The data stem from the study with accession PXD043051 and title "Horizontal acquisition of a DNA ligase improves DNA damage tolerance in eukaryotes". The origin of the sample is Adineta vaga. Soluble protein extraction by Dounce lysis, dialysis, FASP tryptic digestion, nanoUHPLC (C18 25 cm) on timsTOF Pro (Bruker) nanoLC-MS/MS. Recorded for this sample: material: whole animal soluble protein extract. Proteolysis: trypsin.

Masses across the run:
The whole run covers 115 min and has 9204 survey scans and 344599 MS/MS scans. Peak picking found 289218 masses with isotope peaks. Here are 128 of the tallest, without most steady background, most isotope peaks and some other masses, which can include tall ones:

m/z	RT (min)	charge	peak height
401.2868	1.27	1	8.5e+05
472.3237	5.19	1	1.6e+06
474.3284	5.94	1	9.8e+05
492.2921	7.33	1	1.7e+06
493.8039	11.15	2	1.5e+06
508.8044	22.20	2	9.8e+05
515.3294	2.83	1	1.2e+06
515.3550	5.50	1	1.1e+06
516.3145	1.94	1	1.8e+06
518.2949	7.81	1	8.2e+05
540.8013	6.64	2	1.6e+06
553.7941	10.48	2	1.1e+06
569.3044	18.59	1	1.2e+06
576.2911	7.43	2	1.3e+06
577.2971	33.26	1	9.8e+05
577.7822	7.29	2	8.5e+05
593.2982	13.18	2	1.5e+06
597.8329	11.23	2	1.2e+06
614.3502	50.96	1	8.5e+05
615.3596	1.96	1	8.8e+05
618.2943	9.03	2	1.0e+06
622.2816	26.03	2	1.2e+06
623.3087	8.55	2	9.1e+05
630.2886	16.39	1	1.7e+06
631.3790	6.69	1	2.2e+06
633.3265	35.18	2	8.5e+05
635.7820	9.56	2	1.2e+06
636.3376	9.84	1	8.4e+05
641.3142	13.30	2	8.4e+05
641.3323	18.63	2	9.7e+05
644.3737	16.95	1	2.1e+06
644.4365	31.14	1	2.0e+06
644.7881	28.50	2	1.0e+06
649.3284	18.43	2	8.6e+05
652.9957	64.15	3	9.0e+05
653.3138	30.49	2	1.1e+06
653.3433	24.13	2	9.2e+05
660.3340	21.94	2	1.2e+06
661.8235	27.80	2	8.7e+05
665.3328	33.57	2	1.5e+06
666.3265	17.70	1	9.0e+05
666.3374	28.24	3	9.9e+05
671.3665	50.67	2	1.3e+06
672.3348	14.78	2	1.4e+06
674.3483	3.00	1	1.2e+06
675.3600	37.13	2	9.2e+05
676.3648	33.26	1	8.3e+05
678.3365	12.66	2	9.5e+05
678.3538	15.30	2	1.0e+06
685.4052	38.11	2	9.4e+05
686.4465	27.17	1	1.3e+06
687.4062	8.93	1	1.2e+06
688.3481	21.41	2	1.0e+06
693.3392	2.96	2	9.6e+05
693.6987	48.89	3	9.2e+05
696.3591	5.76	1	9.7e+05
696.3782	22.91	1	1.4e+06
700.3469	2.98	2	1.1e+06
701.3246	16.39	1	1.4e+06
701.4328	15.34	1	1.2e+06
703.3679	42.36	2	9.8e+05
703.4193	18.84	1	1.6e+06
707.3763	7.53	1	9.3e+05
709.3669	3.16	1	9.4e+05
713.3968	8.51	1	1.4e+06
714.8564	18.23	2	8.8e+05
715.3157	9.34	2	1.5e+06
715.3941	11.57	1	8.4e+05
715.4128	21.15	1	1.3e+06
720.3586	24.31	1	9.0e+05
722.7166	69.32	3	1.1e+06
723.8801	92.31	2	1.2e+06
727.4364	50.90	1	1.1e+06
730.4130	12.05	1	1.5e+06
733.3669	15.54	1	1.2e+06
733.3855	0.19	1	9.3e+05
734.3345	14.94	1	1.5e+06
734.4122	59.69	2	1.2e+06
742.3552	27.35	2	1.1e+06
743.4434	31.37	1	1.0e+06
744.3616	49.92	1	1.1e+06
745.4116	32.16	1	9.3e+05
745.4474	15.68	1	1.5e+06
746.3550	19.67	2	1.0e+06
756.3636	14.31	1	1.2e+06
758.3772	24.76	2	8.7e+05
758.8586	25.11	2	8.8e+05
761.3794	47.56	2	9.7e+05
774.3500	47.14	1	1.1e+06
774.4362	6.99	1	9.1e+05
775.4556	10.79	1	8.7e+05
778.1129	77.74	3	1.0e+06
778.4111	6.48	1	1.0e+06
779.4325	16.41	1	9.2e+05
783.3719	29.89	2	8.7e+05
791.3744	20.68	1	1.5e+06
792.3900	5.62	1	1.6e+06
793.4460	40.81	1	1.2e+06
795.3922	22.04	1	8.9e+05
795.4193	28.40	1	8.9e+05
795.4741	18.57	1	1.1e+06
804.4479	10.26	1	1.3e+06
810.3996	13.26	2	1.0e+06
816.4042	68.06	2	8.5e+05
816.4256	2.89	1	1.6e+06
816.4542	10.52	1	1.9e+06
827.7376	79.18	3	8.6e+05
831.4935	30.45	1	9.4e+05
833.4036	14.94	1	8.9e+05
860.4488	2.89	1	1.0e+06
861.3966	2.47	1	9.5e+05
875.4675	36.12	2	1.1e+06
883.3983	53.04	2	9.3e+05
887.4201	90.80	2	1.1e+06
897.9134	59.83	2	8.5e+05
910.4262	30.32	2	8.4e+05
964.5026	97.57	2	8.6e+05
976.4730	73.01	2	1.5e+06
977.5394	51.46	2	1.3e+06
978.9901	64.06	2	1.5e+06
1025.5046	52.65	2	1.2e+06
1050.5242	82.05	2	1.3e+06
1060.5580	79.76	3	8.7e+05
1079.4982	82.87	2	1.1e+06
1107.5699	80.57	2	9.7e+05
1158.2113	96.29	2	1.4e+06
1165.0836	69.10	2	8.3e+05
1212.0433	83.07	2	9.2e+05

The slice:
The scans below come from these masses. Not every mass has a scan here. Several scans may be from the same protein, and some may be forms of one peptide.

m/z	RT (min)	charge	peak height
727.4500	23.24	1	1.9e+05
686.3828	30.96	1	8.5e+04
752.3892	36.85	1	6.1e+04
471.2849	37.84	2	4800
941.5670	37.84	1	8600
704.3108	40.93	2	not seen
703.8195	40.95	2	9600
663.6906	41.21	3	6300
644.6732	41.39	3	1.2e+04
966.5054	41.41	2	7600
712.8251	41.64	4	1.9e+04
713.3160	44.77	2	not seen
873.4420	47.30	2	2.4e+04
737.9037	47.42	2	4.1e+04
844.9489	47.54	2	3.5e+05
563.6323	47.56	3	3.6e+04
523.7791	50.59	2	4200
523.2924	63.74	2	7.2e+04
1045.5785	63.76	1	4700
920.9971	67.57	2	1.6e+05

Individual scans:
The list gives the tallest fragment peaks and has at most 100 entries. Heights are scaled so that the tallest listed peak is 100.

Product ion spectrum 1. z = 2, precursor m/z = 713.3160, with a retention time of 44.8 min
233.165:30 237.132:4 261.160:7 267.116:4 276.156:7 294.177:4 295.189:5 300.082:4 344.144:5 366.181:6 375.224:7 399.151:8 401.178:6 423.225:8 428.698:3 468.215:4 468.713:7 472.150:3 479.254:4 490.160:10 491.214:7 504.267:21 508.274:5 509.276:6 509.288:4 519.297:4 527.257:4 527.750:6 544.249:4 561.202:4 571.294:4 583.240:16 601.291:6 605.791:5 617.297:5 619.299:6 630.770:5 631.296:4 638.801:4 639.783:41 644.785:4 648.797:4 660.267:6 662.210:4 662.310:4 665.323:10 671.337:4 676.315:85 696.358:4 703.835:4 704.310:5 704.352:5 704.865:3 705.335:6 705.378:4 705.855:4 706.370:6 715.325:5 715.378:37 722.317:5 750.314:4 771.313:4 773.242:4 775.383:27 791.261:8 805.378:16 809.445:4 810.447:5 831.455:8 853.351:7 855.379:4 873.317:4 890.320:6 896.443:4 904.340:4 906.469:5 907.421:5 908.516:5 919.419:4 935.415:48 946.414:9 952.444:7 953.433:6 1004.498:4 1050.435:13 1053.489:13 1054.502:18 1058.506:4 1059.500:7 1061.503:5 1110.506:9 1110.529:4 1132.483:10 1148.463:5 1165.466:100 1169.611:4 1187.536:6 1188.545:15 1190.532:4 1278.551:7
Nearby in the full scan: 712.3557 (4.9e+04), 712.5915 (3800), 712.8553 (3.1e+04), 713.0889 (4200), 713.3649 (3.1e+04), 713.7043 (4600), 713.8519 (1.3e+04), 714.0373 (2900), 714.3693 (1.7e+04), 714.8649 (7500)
Possible sequences:
- FLN[Deamidated]DC[Carbamidomethyl]VGDEVEK [near certain, 99%]
Protein: Phosphoglycerate kinase (XAT740_LOCUS7479, A0A813YW28, Adineta ricciae)
Fragment matches: 233.165 [a2] | 261.160 [b2] | 276.156 [y2] | 344.144 [int(LN[Deamidated]D)] | 375.224 [y3] | 468.215 [y8++] | 490.160 [int(N[Deamidated]DC[Carbamidomethyl]V)] | 491.214 [b4] | 504.267 [y4] | 583.240 [y10++] | 619.299 [y5] | 630.770 [y11-H2O++] | 639.783 [y11++] | 676.315 [y6] | 704.310 [prec-H2O++] | 722.317 [a6] | 750.314 [b6] | 775.383 [y7] | 935.415 [y8] | 1050.435 [y9] | 1165.466 [y10] | 1278.551 [y11]

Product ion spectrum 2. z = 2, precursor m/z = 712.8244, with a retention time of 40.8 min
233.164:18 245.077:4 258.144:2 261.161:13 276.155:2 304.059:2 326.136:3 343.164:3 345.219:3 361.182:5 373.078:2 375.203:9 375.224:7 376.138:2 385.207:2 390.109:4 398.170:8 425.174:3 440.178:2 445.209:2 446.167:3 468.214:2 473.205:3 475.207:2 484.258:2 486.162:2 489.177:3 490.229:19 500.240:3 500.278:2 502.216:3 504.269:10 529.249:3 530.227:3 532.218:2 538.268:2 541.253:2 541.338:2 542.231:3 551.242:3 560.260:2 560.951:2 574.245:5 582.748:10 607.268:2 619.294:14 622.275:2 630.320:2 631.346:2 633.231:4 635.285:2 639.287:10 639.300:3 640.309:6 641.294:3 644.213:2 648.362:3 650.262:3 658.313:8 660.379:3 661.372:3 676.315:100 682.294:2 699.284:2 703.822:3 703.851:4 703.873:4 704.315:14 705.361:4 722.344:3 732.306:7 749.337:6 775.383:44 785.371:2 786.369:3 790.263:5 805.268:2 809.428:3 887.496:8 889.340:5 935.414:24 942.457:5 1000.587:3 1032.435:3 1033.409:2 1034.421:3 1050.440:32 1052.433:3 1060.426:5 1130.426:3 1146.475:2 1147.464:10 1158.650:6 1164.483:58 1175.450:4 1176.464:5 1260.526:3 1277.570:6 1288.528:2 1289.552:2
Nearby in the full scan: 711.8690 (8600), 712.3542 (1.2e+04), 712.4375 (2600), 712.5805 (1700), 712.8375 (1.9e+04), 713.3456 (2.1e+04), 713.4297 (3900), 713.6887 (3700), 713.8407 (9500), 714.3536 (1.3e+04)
Against scan 1, the neutral mass is about 0.98 Da lighter. The peaks in common include scan 1's y2, y3, y4, y5, y6, y7, y8 and y8++. Shifted by that mass, divided by the ion's charge: scan 1's b4 to 490.229, b6 to 749.337, y10 to 1164.483, y10++ to 582.748, y11 to 1277.570.
Possible sequences:
- FLNDC[Carbamidomethyl]VGDEVEK [near certain, 99%]
Protein: Phosphoglycerate kinase (XAT740_LOCUS7479, A0A813YW28, Adineta ricciae)
Fragment matches: 233.164 [a2] | 245.077 [int(DE)] | 258.144 [y2-H2O] | 261.161 [b2] | 276.155 [y2] | 343.164 [int(LND)] | 375.203 [b3] | 375.224 [y3] | 390.109 [int(NDC[Carbamidomethyl])] | 468.214 [y8++] | 473.205 [b4-NH3] | 489.177 [int(NDC[Carbamidomethyl]V)] | 490.229 [b4] | 504.269 [y4] | 582.748 [y10++] | 619.294 [y5] | 633.231 [b5-NH3] | 639.287 [y11++] | 650.262 [b5] | 658.313 [y6-H2O] | 676.315 [y6] | 703.822 [prec-H2O++] | 704.315 [prec-NH3++] | 732.306 [b6-NH3] | 749.337 [b6] | 775.383 [y7] | 935.414 [y8] | 1032.435 [y9-H2O] | 1146.475 [y10-H2O] | 1147.464 [y10-NH3] | 1164.483 [y10] | 1260.526 [b11-H2O] | 1277.570 [y11]

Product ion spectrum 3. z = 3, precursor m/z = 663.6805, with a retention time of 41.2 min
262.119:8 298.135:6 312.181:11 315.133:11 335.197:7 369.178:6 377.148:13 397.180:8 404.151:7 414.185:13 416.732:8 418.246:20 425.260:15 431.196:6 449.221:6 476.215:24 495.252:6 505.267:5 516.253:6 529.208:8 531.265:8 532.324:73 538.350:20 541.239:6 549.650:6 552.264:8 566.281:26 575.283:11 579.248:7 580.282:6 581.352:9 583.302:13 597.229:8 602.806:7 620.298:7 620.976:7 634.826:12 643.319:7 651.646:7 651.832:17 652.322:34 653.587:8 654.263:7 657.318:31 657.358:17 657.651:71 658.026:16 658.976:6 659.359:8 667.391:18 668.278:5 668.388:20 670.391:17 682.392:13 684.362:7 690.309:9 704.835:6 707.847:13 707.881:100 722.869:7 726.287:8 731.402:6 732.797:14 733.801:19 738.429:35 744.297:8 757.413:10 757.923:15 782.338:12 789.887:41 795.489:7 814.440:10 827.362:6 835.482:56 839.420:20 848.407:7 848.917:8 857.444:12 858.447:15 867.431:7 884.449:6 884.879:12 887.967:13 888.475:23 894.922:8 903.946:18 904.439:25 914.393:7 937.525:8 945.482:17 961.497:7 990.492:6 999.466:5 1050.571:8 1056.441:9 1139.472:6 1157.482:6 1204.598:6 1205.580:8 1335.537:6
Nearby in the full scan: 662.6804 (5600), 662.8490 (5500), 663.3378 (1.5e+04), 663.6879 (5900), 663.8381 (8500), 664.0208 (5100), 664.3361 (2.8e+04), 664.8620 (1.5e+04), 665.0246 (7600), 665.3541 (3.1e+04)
Possible sequences:
- VDFNVPLDKETGQVK[Carbamidomethyl]DK [likely, 65%]
- VDFNVPLDKETGQVKDK[Carbamidomethyl] [long shot, 5%]
The peaks do not settle the modification site.
Protein: Phosphoglycerate kinase (XAT740_LOCUS7479, A0A813YW28, Adineta ricciae), if the peptide is right
Fragment matches for the first candidate: 416.732 [y7++] | 476.215 [b4] | 575.283 [b5] | 602.806 [y10++] | 657.358 [y5-NH3] | 659.359 [y11++] | 707.881 [y12++] | 731.402 [y6] | 757.413 [y13++] | 814.440 [y14++] | 887.967 [y15++] | 888.475 [y15++ isotope] | 945.482 [y16++] | 961.497 [y8] | 1204.598 [y10]

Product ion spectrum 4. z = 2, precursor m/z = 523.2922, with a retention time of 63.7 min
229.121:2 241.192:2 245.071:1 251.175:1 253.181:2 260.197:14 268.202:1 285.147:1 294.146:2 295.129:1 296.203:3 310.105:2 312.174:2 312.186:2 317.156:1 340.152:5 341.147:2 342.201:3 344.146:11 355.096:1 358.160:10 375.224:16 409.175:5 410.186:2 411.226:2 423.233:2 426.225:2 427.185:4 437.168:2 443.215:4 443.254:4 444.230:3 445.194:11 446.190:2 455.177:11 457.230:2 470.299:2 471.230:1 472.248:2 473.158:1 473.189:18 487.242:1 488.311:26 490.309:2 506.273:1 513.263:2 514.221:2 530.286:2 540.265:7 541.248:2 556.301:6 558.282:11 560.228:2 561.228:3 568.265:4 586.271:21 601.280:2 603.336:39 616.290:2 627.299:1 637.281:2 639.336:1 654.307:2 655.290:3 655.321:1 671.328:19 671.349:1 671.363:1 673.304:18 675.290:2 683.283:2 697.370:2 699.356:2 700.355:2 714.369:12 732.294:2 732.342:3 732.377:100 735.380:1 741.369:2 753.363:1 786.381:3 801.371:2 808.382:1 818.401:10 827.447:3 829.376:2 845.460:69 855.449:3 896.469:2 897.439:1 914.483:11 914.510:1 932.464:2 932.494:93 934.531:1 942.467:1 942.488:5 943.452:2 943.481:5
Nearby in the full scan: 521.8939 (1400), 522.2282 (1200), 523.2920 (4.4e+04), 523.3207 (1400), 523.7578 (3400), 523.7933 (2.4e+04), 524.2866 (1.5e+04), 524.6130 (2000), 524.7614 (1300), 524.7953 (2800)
Possible sequences:
- LSIEDLDLK [near certain, 99%]
Protein: Phosphoglycerate kinase (XAT740_LOCUS7479, A0A813YW28, Adineta ricciae)
Fragment matches: 260.197 [y2] | 296.203 [b3-H2O] | 340.152 [int(IED-H2O)] | 342.201 [int(LDL)] | 344.146 [int(DLD)] | 358.160 [int(IED)] | 375.224 [y3] | 423.233 [y7++] | 443.254 [b4] | 445.194 [int(SIED)] | 457.230 [int(DLDL)] | 470.299 [y4-H2O] | 473.189 [int(EDLD)] | 488.311 [y4] | 530.286 [a5] | 540.265 [b5-H2O] | 558.282 [b5] | 603.336 [y5] | 671.363 [b6] | 714.369 [y6-H2O] | 732.377 [y6] | 786.381 [b7] | 827.447 [y7-H2O] | 845.460 [y7] | 914.483 [y8-H2O] | 932.494 [y8]

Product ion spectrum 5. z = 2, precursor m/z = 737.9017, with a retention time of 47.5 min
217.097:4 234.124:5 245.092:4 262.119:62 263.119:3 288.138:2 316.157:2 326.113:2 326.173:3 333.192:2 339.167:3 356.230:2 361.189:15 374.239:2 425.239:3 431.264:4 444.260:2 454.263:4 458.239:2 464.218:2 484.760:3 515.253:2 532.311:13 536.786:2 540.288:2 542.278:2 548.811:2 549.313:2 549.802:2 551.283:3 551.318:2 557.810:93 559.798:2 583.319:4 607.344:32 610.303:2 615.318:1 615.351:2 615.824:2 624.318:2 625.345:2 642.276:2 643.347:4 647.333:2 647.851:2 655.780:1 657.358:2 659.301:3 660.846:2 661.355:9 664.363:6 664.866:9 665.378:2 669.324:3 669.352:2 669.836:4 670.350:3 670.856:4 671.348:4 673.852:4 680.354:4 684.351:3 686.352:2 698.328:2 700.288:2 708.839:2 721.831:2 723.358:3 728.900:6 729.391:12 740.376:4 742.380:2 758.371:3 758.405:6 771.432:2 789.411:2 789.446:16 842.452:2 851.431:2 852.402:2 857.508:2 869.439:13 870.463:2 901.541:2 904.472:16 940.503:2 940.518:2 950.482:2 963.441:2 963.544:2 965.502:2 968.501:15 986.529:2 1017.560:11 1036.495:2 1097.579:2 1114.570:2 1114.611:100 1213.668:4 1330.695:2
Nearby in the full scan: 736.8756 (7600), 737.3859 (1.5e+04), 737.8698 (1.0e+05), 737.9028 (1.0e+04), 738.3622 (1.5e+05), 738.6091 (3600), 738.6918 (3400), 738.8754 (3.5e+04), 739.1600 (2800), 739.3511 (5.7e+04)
Possible sequences:
- FNVPLDKETGQVK [near certain, 99%]
Protein: Phosphoglycerate kinase (XAT740_LOCUS7479, A0A813YW28, Adineta ricciae)
Fragment matches: 234.124 [a2] | 245.092 [b2-NH3] | 262.119 [b2] | 326.173 [int(PLD)] | 333.192 [a3] | 356.230 [y3-H2O] | 361.189 [b3] | 374.239 [y3] | 425.239 [int(VPLD)] | 431.264 [y4] | 454.263 [int(PLDK)] | 458.239 [b4] | 532.311 [y5] | 542.278 [b10-H2O++] | 548.811 [y10-H2O++] | 549.313 [y10-H2O++ isotope] | 551.283 [b10++] | 557.810 [y10++] | 607.344 [y11++] | 615.318 [b11++] | 615.824 [b11++ isotope] | 643.347 [y6-H2O] | 661.355 [y6] | 664.363 [y12++] | 664.866 [y12++ isotope] | 669.324 [b6-NH3] | 686.352 [b6] | 728.900 [prec-H2O++] | 729.391 [prec-NH3++] | 771.432 [y7-H2O] | 789.446 [y7] | 904.472 [y8] | 1017.560 [y9] | 1097.579 [y10-NH3] | 1114.611 [y10] | 1213.668 [y11]

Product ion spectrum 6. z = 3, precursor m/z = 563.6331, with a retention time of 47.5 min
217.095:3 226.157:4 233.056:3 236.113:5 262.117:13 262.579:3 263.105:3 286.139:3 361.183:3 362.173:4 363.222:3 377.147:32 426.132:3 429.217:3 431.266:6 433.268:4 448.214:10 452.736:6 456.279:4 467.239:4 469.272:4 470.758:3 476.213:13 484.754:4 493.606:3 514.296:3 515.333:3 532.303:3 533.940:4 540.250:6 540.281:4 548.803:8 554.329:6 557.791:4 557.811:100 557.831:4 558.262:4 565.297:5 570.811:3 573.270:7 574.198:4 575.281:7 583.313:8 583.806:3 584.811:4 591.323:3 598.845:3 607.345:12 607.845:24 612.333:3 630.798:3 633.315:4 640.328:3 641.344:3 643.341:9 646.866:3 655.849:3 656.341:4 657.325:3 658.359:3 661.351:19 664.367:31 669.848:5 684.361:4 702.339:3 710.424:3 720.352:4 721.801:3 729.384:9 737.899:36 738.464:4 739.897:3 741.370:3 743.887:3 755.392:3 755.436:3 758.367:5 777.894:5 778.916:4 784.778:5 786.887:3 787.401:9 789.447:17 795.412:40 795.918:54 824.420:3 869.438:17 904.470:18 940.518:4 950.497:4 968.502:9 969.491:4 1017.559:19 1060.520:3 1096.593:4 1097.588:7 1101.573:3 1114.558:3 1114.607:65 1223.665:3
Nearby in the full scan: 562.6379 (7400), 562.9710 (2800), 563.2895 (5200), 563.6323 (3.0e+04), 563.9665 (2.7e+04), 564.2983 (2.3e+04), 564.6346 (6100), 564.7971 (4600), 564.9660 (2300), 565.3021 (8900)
Against scan 5, this peptide measures about 214.09 Da heavier. Shared peaks include that scan's y6, y7, y8, y9, y10, y10++, y11++ and y12++. Moved by the same mass: scan 5's b2 to 476.213 (b4 here), b3 to 575.281 (b5 here).
Possible sequences:
- VDFNVPLDKETGQVK [near certain, 99%]
Protein: Phosphoglycerate kinase (XAT740_LOCUS7479, A0A813YW28, Adineta ricciae)
Fragment matches: 262.117 [int(FN)] | 263.105 [int(DF)] | 362.173 [b3] | 377.147 [int(DFN)] | 431.266 [y4] | 452.736 [y8++] | 476.213 [b4] | 514.296 [y5-H2O] | 532.303 [y5] | 548.803 [y10-H2O++] | 557.811 [y10++] | 558.262 [b5-NH3] | 575.281 [b5] | 583.313 [int(PLDKE)] | 607.345 [y11++] | 643.341 [y6-H2O] | 655.849 [y12-NH3++] | 661.351 [y6] | 664.367 [y12++] | 729.384 [y13-NH3++] | 737.899 [y13++] | 786.887 [y14-NH3++] | 789.447 [y7] | 795.412 [y14++] | 795.918 [y14++ isotope] | 904.470 [y8] | 1017.559 [y9] | 1096.593 [y10-H2O] | 1097.588 [y10-NH3] | 1114.607 [y10]

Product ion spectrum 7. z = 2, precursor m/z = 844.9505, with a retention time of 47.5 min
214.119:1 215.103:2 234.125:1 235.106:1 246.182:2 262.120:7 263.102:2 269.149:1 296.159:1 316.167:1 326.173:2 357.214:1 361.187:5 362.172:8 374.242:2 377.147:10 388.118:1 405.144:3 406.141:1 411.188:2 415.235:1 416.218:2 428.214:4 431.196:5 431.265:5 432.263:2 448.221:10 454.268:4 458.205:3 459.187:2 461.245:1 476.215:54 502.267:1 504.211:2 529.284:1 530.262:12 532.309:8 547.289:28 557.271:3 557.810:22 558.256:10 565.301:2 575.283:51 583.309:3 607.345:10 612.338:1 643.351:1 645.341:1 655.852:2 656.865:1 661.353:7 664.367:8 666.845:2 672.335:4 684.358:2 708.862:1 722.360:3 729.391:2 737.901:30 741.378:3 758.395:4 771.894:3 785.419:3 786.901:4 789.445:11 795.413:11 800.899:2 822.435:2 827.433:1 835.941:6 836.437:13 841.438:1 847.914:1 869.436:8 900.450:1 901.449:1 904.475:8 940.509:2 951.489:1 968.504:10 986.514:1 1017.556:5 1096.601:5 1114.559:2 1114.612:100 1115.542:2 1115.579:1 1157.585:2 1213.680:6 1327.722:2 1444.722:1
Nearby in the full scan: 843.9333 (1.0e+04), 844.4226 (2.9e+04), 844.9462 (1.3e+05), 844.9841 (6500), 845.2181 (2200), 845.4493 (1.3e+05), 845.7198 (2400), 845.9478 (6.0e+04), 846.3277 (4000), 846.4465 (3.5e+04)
Same neutral mass as scan 6, at another charge and at about the same time. Recurring here: scan 6's y8, y9, y10, y10++, y11++, y12++, y13++ and y14++.
Possible sequences:
- VDFNVPLDKETGQVK [near certain, 99%]
Protein: Phosphoglycerate kinase (XAT740_LOCUS7479, A0A813YW28, Adineta ricciae)
Fragment matches: 214.119 [int(NV)] | 215.103 [b2] | 234.125 [int(FN-CO)] | 235.106 [int(DF-CO)] | 246.182 [y2] | 262.120 [int(FN)] | 263.102 [int(DF)] | 326.173 [int(PLD)] | 357.214 [y3-NH3] | 361.187 [int(FNV)] | 362.172 [b3] | 374.242 [y3] | 377.147 [int(DFN)] | 431.265 [y4] | 448.221 [a4] | 454.268 [int(PLDK)] | 458.205 [b4-H2O] | 459.187 [b4-NH3] | 476.215 [b4] | 532.309 [y5] | 547.289 [a5] | 557.271 [b5-H2O] | 557.810 [y10++] | 558.256 [b5-NH3] | 575.283 [b5] | 583.309 [int(PLDKE)] | 607.345 [y11++] | 655.852 [y12-NH3++] | 661.353 [y6] | 664.367 [y12++] | 672.335 [b6] | 684.358 [int(PLDKET)] | 722.360 [b13++] | 729.391 [y13-NH3++] | 737.901 [y13++] | 771.894 [b14++] | 785.419 [b7] | 786.901 [y14-NH3++] | 789.445 [y7] | 795.413 [y14++] | 835.941 [prec-H2O++] | 836.437 [prec-NH3++] | 900.450 [b8] | 904.475 [y8] | 1017.556 [y9] | 1096.601 [y10-H2O] | 1114.612 [y10] | 1157.585 [b10] | 1213.680 [y11] | 1327.722 [y12]

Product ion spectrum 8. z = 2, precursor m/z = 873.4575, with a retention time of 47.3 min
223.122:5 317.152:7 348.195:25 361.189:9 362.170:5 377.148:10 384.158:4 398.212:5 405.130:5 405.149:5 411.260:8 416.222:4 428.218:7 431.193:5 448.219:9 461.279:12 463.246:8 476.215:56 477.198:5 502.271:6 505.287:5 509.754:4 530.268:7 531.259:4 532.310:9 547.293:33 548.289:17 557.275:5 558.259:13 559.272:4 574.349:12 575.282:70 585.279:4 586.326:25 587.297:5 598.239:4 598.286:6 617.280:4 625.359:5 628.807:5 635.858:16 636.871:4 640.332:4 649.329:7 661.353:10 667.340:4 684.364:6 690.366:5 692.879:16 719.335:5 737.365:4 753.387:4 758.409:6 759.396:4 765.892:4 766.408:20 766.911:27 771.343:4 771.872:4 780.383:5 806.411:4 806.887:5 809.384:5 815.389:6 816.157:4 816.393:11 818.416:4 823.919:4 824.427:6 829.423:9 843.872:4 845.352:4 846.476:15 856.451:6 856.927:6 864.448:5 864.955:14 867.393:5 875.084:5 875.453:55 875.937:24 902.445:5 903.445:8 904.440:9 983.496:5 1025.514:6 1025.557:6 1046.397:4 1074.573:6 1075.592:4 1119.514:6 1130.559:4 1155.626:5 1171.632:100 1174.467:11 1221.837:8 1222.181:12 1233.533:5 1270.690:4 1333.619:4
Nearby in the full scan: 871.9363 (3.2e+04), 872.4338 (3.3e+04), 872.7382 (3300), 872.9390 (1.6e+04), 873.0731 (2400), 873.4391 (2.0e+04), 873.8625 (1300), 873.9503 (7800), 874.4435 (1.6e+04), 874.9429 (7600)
Compared with scan 7, this peptide measures about 57.01 Da heavier. Recurring here: that scan's b3, b4, b5, y5 and y6. Moved by the same mass, divided by the ion's charge: scan 7's y7 to 846.476, y9 to 1074.573, y10 to 1171.632, y10++ to 586.326, y11 to 1270.690.
Possible sequences:
- VDFNVPLDK[Carbamidomethyl]ETGQVK [likely, 75%]
Protein: Phosphoglycerate kinase (XAT740_LOCUS7479, A0A813YW28, Adineta ricciae), if the peptide is right
Fragment matches: 361.189 [int(FNV)] | 362.170 [b3] | 377.148 [int(DFN)] | 448.219 [a4] | 476.215 [b4] | 532.310 [y5] | 557.275 [b5-H2O] | 558.259 [b5-NH3] | 575.282 [b5] | 586.326 [y10++] | 635.858 [y11++] | 640.332 [int(PLDK[Carbamidomethyl]E)] | 649.329 [b11-H2O++] | 661.353 [y6] | 684.364 [y12-NH3++] | 692.879 [y12++] | 766.408 [y13++] | 766.911 [y13++ isotope] | 823.919 [y14++] | 824.427 [y14++ isotope] | 846.476 [y7] | 864.448 [prec-H2O++] | 864.955 [prec-NH3++] | 1074.573 [y9] | 1171.632 [y10] | 1270.690 [y11]

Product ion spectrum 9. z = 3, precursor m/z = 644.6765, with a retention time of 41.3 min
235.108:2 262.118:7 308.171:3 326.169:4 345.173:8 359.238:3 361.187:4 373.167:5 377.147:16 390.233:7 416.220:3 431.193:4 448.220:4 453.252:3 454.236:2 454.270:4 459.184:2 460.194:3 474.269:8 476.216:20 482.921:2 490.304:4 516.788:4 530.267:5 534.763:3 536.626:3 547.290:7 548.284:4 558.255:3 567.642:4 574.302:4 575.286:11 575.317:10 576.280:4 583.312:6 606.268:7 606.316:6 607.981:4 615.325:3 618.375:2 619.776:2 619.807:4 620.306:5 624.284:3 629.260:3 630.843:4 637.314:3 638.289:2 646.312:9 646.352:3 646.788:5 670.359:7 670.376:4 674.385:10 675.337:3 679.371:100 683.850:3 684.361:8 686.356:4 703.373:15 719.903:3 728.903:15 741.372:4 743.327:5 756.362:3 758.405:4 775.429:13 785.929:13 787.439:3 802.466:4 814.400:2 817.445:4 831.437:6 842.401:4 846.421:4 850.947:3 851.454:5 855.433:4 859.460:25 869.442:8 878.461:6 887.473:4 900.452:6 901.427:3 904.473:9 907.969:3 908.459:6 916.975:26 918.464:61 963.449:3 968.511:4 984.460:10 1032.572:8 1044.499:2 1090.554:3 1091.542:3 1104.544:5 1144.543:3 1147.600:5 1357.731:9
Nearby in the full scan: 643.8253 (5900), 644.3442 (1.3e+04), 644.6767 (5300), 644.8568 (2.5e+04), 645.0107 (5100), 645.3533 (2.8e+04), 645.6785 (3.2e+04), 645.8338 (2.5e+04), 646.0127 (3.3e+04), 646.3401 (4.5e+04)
Relative to scan 7, this peptide measures about 243.12 Da heavier. Recurring here: that scan's b4, b5 and b8. Moved by the same mass: that scan's y4 to 674.385 (y6 here), y5 to 775.429 (y7 here), y6 to 904.473 (y8 here), y7 to 1032.572 (y9 here), y8 to 1147.600 (y10 here).
Possible sequences:
- VDFNVPLDKETGQVKDK [near certain, 99%]
Protein: Phosphoglycerate kinase (XAT740_LOCUS7479, A0A813YW28, Adineta ricciae)
Fragment matches: 262.118 [int(FN)] | 326.169 [int(PLD)] | 361.187 [int(FNV)] | 377.147 [int(DFN)] | 390.233 [y3] | 448.220 [a4] | 454.270 [int(PLDK)] | 459.184 [b4-NH3] | 476.216 [b4] | 516.788 [y9++] | 547.290 [a5] | 558.255 [b5-NH3] | 574.302 [y10++] | 575.286 [b5] | 583.312 [int(PLDKE)] | 630.843 [y11++] | 670.359 [y12-H2O++] | 674.385 [y6] | 679.371 [y12++] | 684.361 [int(PLDKET)] | 719.903 [y13-H2O++] | 728.903 [y13++] | 758.405 [y7-NH3] | 775.429 [y7] | 785.929 [y14++] | 850.947 [y15-NH3++] | 851.454 [y15-NH3++ isotope] | 859.460 [y15++] | 900.452 [b8] | 904.473 [y8] | 907.969 [y16-H2O++] | 908.459 [y16-NH3++] | 916.975 [y16++] | 1032.572 [y9] | 1147.600 [y10] | 1357.731 [y12]

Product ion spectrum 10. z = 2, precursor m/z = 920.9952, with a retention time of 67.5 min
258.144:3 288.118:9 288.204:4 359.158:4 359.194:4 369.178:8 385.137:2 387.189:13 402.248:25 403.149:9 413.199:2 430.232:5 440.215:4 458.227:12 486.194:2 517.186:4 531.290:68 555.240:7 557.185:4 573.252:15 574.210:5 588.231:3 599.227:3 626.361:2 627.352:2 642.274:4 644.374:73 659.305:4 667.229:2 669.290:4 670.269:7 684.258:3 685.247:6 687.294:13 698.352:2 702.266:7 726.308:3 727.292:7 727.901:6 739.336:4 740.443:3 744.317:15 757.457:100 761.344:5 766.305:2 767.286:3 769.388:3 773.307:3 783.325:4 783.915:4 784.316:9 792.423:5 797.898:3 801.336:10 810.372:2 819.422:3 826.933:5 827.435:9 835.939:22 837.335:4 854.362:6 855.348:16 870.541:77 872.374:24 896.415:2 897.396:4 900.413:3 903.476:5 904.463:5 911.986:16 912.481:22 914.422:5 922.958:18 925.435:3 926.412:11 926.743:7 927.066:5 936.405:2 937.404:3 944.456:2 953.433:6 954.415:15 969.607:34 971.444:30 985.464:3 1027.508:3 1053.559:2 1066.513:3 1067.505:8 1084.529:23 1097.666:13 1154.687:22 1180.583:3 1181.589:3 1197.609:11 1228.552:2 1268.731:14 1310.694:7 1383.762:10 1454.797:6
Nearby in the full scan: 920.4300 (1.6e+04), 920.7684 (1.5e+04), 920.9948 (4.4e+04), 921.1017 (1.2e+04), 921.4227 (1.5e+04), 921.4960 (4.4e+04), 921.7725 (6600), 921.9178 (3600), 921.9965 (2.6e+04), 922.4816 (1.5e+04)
Possible sequences: no peptide assigned

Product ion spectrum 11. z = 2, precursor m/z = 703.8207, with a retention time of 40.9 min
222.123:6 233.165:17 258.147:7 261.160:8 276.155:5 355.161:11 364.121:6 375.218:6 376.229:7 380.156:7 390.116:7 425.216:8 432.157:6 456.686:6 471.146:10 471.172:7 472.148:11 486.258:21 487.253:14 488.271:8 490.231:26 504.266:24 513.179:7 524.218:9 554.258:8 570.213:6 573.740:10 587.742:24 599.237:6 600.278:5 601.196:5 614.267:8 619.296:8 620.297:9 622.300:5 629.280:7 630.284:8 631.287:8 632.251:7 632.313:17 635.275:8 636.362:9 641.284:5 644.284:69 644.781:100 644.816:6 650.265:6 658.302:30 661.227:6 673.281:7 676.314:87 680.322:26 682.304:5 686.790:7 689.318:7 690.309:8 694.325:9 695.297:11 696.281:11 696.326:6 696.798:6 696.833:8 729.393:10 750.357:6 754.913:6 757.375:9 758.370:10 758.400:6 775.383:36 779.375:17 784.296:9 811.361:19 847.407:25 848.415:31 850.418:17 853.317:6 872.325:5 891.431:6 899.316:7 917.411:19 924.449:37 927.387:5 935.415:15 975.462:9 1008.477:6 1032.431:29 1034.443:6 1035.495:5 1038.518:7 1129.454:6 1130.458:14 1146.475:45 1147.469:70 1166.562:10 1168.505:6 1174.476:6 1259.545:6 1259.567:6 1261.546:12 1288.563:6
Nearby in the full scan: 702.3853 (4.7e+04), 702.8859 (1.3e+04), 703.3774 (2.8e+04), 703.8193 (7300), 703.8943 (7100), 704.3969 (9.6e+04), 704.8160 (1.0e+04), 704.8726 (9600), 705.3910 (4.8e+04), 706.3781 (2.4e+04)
Compared with scan 2, this peptide measures about 18.01 Da lighter. The peaks in common include that scan's b2, y2, y4, y5, y6, y7 and y8. Moved by the same mass, divided by the ion's charge: that scan's b5 to 632.251, y10 to 1146.475, y10++ to 573.740, y11 to 1259.567, y11++ to 630.284.
Possible sequences:
- FLND[Dehydrated]C[Carbamidomethyl]VGDEVEK [very likely, 85%]
Protein: Phosphoglycerate kinase (XAT740_LOCUS7479, A0A813YW28, Adineta ricciae)
Fragment matches: 233.165 [a2] | 258.147 [y2-H2O] | 261.160 [b2] | 276.155 [y2] | 432.157 [int(C[Carbamidomethyl]VGD)] | 486.258 [y4-H2O] | 504.266 [y4] | 573.740 [y10++] | 619.296 [y5] | 630.284 [y11++] | 632.251 [b5] | 658.302 [y6-H2O] | 676.314 [y6] | 695.297 [prec-NH3++] | 757.375 [y7-H2O] | 775.383 [y7] | 917.411 [y8-H2O] | 935.415 [y8] | 1032.431 [y9] | 1129.454 [y10-NH3] | 1146.475 [y10] | 1259.567 [y11]

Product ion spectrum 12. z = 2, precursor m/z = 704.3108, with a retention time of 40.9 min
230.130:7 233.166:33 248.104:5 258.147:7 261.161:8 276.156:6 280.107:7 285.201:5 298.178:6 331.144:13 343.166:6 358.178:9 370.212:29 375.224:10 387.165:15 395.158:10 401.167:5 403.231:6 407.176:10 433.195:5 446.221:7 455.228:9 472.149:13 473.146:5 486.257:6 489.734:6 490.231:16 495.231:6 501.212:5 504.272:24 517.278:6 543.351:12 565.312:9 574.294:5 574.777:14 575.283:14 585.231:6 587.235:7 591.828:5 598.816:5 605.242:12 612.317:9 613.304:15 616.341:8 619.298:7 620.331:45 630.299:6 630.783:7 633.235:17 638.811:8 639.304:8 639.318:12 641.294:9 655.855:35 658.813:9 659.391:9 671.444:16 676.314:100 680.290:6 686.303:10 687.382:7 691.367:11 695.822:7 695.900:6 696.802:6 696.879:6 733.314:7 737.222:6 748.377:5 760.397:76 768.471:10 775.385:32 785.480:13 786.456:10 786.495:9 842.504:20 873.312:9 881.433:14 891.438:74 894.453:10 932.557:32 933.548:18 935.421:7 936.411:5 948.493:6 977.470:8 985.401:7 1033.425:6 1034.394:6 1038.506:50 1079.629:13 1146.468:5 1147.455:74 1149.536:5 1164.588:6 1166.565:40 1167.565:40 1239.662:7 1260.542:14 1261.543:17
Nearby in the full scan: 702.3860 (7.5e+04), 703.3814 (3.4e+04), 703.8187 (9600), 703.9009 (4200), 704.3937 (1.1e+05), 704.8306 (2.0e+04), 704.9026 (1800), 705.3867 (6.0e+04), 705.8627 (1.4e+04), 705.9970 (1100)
Against scan 2, this peptide measures about 17.03 Da lighter. The peaks in common include that scan's b2, y2, y3, y4, y5, y6, y7 and y8. Shifted by that mass, divided by the ion's charge: that scan's b3 to 358.178, b5 to 633.235, y10 to 1147.455, y11 to 1260.542, y11++ to 630.783.
Possible sequences:
- FLN[Ammonia-loss]DC[Carbamidomethyl]VGDEVEK [likely, 70%]
Protein: Phosphoglycerate kinase (XAT740_LOCUS7479, A0A813YW28, Adineta ricciae), if the peptide is right
Fragment matches: 233.166 [a2] | 258.147 [y2-H2O] | 261.161 [b2] | 276.156 [y2] | 358.178 [b3] | 375.224 [y3] | 401.167 [int(VGDE)] | 472.149 [int(N[Ammonia-loss]DC[Carbamidomethyl]V)] | 486.257 [y4-H2O] | 504.272 [y4] | 605.242 [a5] | 619.298 [y5] | 630.783 [y11++] | 633.235 [b5] | 676.314 [y6] | 775.385 [y7] | 935.421 [y8] | 1033.425 [y9-NH3] | 1147.455 [y10] | 1260.542 [y11] | 1261.543 [y11 isotope]

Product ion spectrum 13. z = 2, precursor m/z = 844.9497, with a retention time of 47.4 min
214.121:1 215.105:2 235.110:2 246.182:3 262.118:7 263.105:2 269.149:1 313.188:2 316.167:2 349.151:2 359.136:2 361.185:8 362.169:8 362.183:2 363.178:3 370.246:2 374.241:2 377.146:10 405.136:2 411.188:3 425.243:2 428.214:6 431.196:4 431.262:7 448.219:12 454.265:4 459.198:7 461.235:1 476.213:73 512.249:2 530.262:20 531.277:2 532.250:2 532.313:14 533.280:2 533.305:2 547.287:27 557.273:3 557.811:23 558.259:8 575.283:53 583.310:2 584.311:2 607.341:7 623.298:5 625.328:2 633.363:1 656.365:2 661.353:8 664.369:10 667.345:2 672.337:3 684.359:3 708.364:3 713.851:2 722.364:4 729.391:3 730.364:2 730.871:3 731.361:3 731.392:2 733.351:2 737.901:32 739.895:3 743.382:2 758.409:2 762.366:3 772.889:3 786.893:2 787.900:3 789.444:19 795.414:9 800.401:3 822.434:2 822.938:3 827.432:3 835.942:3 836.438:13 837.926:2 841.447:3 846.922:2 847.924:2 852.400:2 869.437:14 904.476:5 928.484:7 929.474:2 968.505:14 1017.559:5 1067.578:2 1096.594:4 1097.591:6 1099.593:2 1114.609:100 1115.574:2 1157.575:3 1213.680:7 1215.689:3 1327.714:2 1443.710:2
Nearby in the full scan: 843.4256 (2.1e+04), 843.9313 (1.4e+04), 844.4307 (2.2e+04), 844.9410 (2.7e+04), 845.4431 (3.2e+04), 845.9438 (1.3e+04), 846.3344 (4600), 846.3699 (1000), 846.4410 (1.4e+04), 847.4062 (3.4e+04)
Same precursor as scan 7 and at about the same time. Shared peaks include scan 7's y10, y10++, y11, y11++, y12, y12++, y13++ and y14++.
Possible sequences:
- VDFNVPLDKETGQVK [near certain, 99%]
Protein: Phosphoglycerate kinase (XAT740_LOCUS7479, A0A813YW28, Adineta ricciae)
Fragment matches: 214.121 [int(NV)] | 215.105 [b2] | 235.110 [int(DF-CO)] | 246.182 [y2] | 262.118 [int(FN)] | 263.105 [int(DF)] | 361.185 [int(FNV)] | 362.169 [b3] | 374.241 [y3] | 377.146 [int(DFN)] | 425.243 [int(VPLD)] | 431.262 [y4] | 448.219 [a4] | 454.265 [int(PLDK)] | 476.213 [b4] | 532.313 [y5] | 547.287 [a5] | 557.273 [b5-H2O] | 557.811 [y10++] | 558.259 [b5-NH3] | 575.283 [b5] | 583.310 [int(PLDKE)] | 607.341 [y11++] | 661.353 [y6] | 664.369 [y12++] | 672.337 [b6] | 684.359 [int(PLDKET)] | 713.851 [b13-NH3++] | 722.364 [b13++] | 729.391 [y13-NH3++] | 737.901 [y13++] | 786.893 [y14-NH3++] | 789.444 [y7] | 795.414 [y14++] | 835.942 [prec-H2O++] | 836.438 [prec-NH3++] | 904.476 [y8] | 1017.559 [y9] | 1096.594 [y10-H2O] | 1097.591 [y10-NH3] | 1114.609 [y10] | 1157.575 [b10] | 1213.680 [y11] | 1327.714 [y12] | 1443.710 [b13]

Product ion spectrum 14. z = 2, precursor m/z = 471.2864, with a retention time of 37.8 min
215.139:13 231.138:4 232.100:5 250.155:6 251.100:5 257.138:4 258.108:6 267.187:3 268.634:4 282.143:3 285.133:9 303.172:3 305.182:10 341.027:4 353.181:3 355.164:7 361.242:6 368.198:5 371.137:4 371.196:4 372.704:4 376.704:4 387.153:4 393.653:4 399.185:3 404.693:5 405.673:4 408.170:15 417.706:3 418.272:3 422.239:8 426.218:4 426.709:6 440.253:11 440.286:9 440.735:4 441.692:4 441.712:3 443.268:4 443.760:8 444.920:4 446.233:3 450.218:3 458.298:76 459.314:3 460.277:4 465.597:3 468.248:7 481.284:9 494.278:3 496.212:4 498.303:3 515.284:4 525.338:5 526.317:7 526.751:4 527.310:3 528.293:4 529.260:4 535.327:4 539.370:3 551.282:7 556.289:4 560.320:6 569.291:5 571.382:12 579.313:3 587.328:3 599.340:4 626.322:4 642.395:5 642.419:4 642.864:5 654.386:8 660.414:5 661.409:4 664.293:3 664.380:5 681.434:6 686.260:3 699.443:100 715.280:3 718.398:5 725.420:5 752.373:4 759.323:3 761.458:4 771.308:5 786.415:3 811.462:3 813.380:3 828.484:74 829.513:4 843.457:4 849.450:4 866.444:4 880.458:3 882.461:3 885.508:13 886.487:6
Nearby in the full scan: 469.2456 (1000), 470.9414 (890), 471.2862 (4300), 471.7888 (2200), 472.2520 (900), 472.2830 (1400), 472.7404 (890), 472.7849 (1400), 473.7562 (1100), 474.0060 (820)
Possible sequences:
- IEGALPTIK [near certain, 99%]
Protein: Phosphoglycerate kinase (XAT740_LOCUS7479, A0A813YW28, Adineta ricciae)
Fragment matches: 215.139 [a2] | 258.108 [int(EGA)] | 282.143 [b3-H2O] | 353.181 [b4-H2O] | 361.242 [y3] | 371.196 [b4] | 440.286 [y4-H2O] | 458.298 [y4] | 571.382 [y5] | 642.419 [y6] | 681.434 [y7-H2O] | 699.443 [y7] | 811.462 [y8-NH3] | 828.484 [y8]

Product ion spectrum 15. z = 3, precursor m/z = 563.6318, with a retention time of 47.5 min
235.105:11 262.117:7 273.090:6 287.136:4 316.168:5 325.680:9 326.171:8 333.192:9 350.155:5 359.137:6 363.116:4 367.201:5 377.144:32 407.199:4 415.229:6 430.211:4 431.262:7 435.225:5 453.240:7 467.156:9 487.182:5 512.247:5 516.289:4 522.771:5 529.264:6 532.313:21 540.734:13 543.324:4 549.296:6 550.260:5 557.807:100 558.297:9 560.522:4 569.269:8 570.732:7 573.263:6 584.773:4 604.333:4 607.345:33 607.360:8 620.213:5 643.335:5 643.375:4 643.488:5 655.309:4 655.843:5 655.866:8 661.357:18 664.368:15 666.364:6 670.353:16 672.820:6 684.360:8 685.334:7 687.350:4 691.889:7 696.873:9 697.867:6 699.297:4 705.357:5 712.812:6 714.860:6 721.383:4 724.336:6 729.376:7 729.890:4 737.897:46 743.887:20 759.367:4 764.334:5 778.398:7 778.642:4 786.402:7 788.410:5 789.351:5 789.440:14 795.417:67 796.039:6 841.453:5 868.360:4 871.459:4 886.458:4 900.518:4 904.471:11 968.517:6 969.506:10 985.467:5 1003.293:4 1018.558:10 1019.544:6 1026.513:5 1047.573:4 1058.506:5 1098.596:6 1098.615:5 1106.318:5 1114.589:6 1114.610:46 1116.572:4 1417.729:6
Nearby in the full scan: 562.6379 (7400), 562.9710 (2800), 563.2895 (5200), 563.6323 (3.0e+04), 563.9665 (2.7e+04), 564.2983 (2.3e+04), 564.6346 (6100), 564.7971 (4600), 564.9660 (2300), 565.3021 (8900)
Same precursor as scan 6 and at about the same time. Shared peaks include scan 6's y7, y8, y10, y10++, y11++, y12++, y13++ and y14++.
Possible sequences:
- VDFNVPLDKETGQVK [near certain, 99%]
Protein: Phosphoglycerate kinase (XAT740_LOCUS7479, A0A813YW28, Adineta ricciae)
Fragment matches: 262.117 [int(FN)] | 287.136 [int(TGQ)] | 326.171 [int(PLD)] | 377.144 [int(DFN)] | 431.262 [y4] | 532.313 [y5] | 549.296 [y10-NH3++] | 557.807 [y10++] | 607.345 [y11++] | 643.335 [y6-H2O] | 655.309 [b6-NH3] | 655.843 [y12-NH3++] | 661.357 [y6] | 664.368 [y12++] | 684.360 [int(PLDKET)] | 729.376 [y13-NH3++] | 737.897 [y13++] | 786.402 [y14-H2O++] | 789.440 [y7] | 795.417 [y14++] | 886.458 [y8-H2O] | 904.471 [y8] | 1114.610 [y10]

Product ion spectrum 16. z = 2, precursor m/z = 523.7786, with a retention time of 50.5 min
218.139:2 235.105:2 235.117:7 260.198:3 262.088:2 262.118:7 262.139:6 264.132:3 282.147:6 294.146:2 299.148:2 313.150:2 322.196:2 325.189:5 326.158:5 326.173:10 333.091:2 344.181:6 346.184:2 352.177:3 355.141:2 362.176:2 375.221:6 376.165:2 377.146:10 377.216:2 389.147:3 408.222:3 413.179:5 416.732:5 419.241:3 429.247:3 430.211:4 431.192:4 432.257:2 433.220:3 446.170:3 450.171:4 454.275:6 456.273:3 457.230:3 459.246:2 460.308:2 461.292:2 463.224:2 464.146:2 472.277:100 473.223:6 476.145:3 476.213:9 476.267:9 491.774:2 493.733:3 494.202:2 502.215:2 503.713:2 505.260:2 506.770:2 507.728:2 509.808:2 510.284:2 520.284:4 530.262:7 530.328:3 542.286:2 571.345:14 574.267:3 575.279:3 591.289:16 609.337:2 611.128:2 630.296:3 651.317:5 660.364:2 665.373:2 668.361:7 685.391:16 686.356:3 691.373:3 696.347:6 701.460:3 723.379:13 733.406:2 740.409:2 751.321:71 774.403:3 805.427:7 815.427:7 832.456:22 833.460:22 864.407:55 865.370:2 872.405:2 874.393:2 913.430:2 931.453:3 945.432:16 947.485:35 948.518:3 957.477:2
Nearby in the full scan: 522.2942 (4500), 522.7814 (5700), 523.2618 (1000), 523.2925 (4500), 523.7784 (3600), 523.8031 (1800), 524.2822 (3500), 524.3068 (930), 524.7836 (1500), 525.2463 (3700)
Relative to scan 15, this peptide measures about 642.33 Da lighter. Shifted by that mass, divided by the ion's charge: scan 15's y8 to 262.139 (y2 here), y10 to 472.277 (y4 here), y13++ to 416.732 (y7++ here).
Possible sequences:
- VDFNVPLDK [near certain, 99%]
Protein: Phosphoglycerate kinase (XAT740_LOCUS7479, A0A813YW28, Adineta ricciae)
Fragment matches: 262.139 [y2] | 326.173 [int(PLD)] | 375.221 [y3] | 377.146 [int(DFN)] | 408.222 [y7-NH3++] | 416.732 [y7++] | 472.277 [y4] | 476.213 [b4] | 571.345 [y5] | 575.279 [b5] | 668.361 [y6-NH3] | 685.391 [y6] | 815.427 [y7-NH3] | 832.456 [y7] | 833.460 [y7 isotope] | 947.485 [y8]

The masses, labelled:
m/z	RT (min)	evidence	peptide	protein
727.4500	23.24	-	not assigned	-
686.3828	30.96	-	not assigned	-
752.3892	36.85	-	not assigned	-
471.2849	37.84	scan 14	IEGALPTIK	Phosphoglycerate kinase (A0A813YW28)
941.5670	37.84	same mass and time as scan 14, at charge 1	IEGALPTIK	Phosphoglycerate kinase (A0A813YW28)
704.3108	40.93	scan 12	FLN[Ammonia-loss]DC[Carbamidomethyl]VGDEVEK (uncertain)	Phosphoglycerate kinase (A0A813YW28), if the peptide is right
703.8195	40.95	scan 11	FLND[Dehydrated]C[Carbamidomethyl]VGDEVEK	Phosphoglycerate kinase (A0A813YW28)
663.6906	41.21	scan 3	VDFNVPLDKETGQVK[Carbamidomethyl]DK (uncertain)	Phosphoglycerate kinase (A0A813YW28), if the peptide is right
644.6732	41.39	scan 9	VDFNVPLDKETGQVKDK	Phosphoglycerate kinase (A0A813YW28)
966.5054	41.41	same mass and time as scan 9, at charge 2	VDFNVPLDKETGQVKDK	Phosphoglycerate kinase (A0A813YW28)
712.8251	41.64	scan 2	FLNDC[Carbamidomethyl]VGDEVEK	Phosphoglycerate kinase (A0A813YW28)
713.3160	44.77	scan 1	FLN[Deamidated]DC[Carbamidomethyl]VGDEVEK	Phosphoglycerate kinase (A0A813YW28)
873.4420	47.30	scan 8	VDFNVPLDK[Carbamidomethyl]ETGQVK (uncertain)	Phosphoglycerate kinase (A0A813YW28), if the peptide is right
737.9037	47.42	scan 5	FNVPLDKETGQVK	Phosphoglycerate kinase (A0A813YW28)
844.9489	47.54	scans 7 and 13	VDFNVPLDKETGQVK	Phosphoglycerate kinase (A0A813YW28)
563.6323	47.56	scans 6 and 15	VDFNVPLDKETGQVK	Phosphoglycerate kinase (A0A813YW28)
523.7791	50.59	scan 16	VDFNVPLDK	Phosphoglycerate kinase (A0A813YW28)
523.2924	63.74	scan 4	LSIEDLDLK	Phosphoglycerate kinase (A0A813YW28)
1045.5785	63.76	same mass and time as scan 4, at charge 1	LSIEDLDLK	Phosphoglycerate kinase (A0A813YW28)
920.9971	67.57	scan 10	not assigned	-

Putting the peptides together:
- Scans 1, 2, 4, 5, 6, 7, 9, 11, 13, 14, 15 and 16: 7 peptides of Phosphoglycerate kinase (XAT740_LOCUS7479, A0A813YW28, Adineta ricciae). These scans cover residues 14-22, 30-46, 49-57 and 103-114 of its 427 residues. Scans 3, 8 and 12 may belong here too.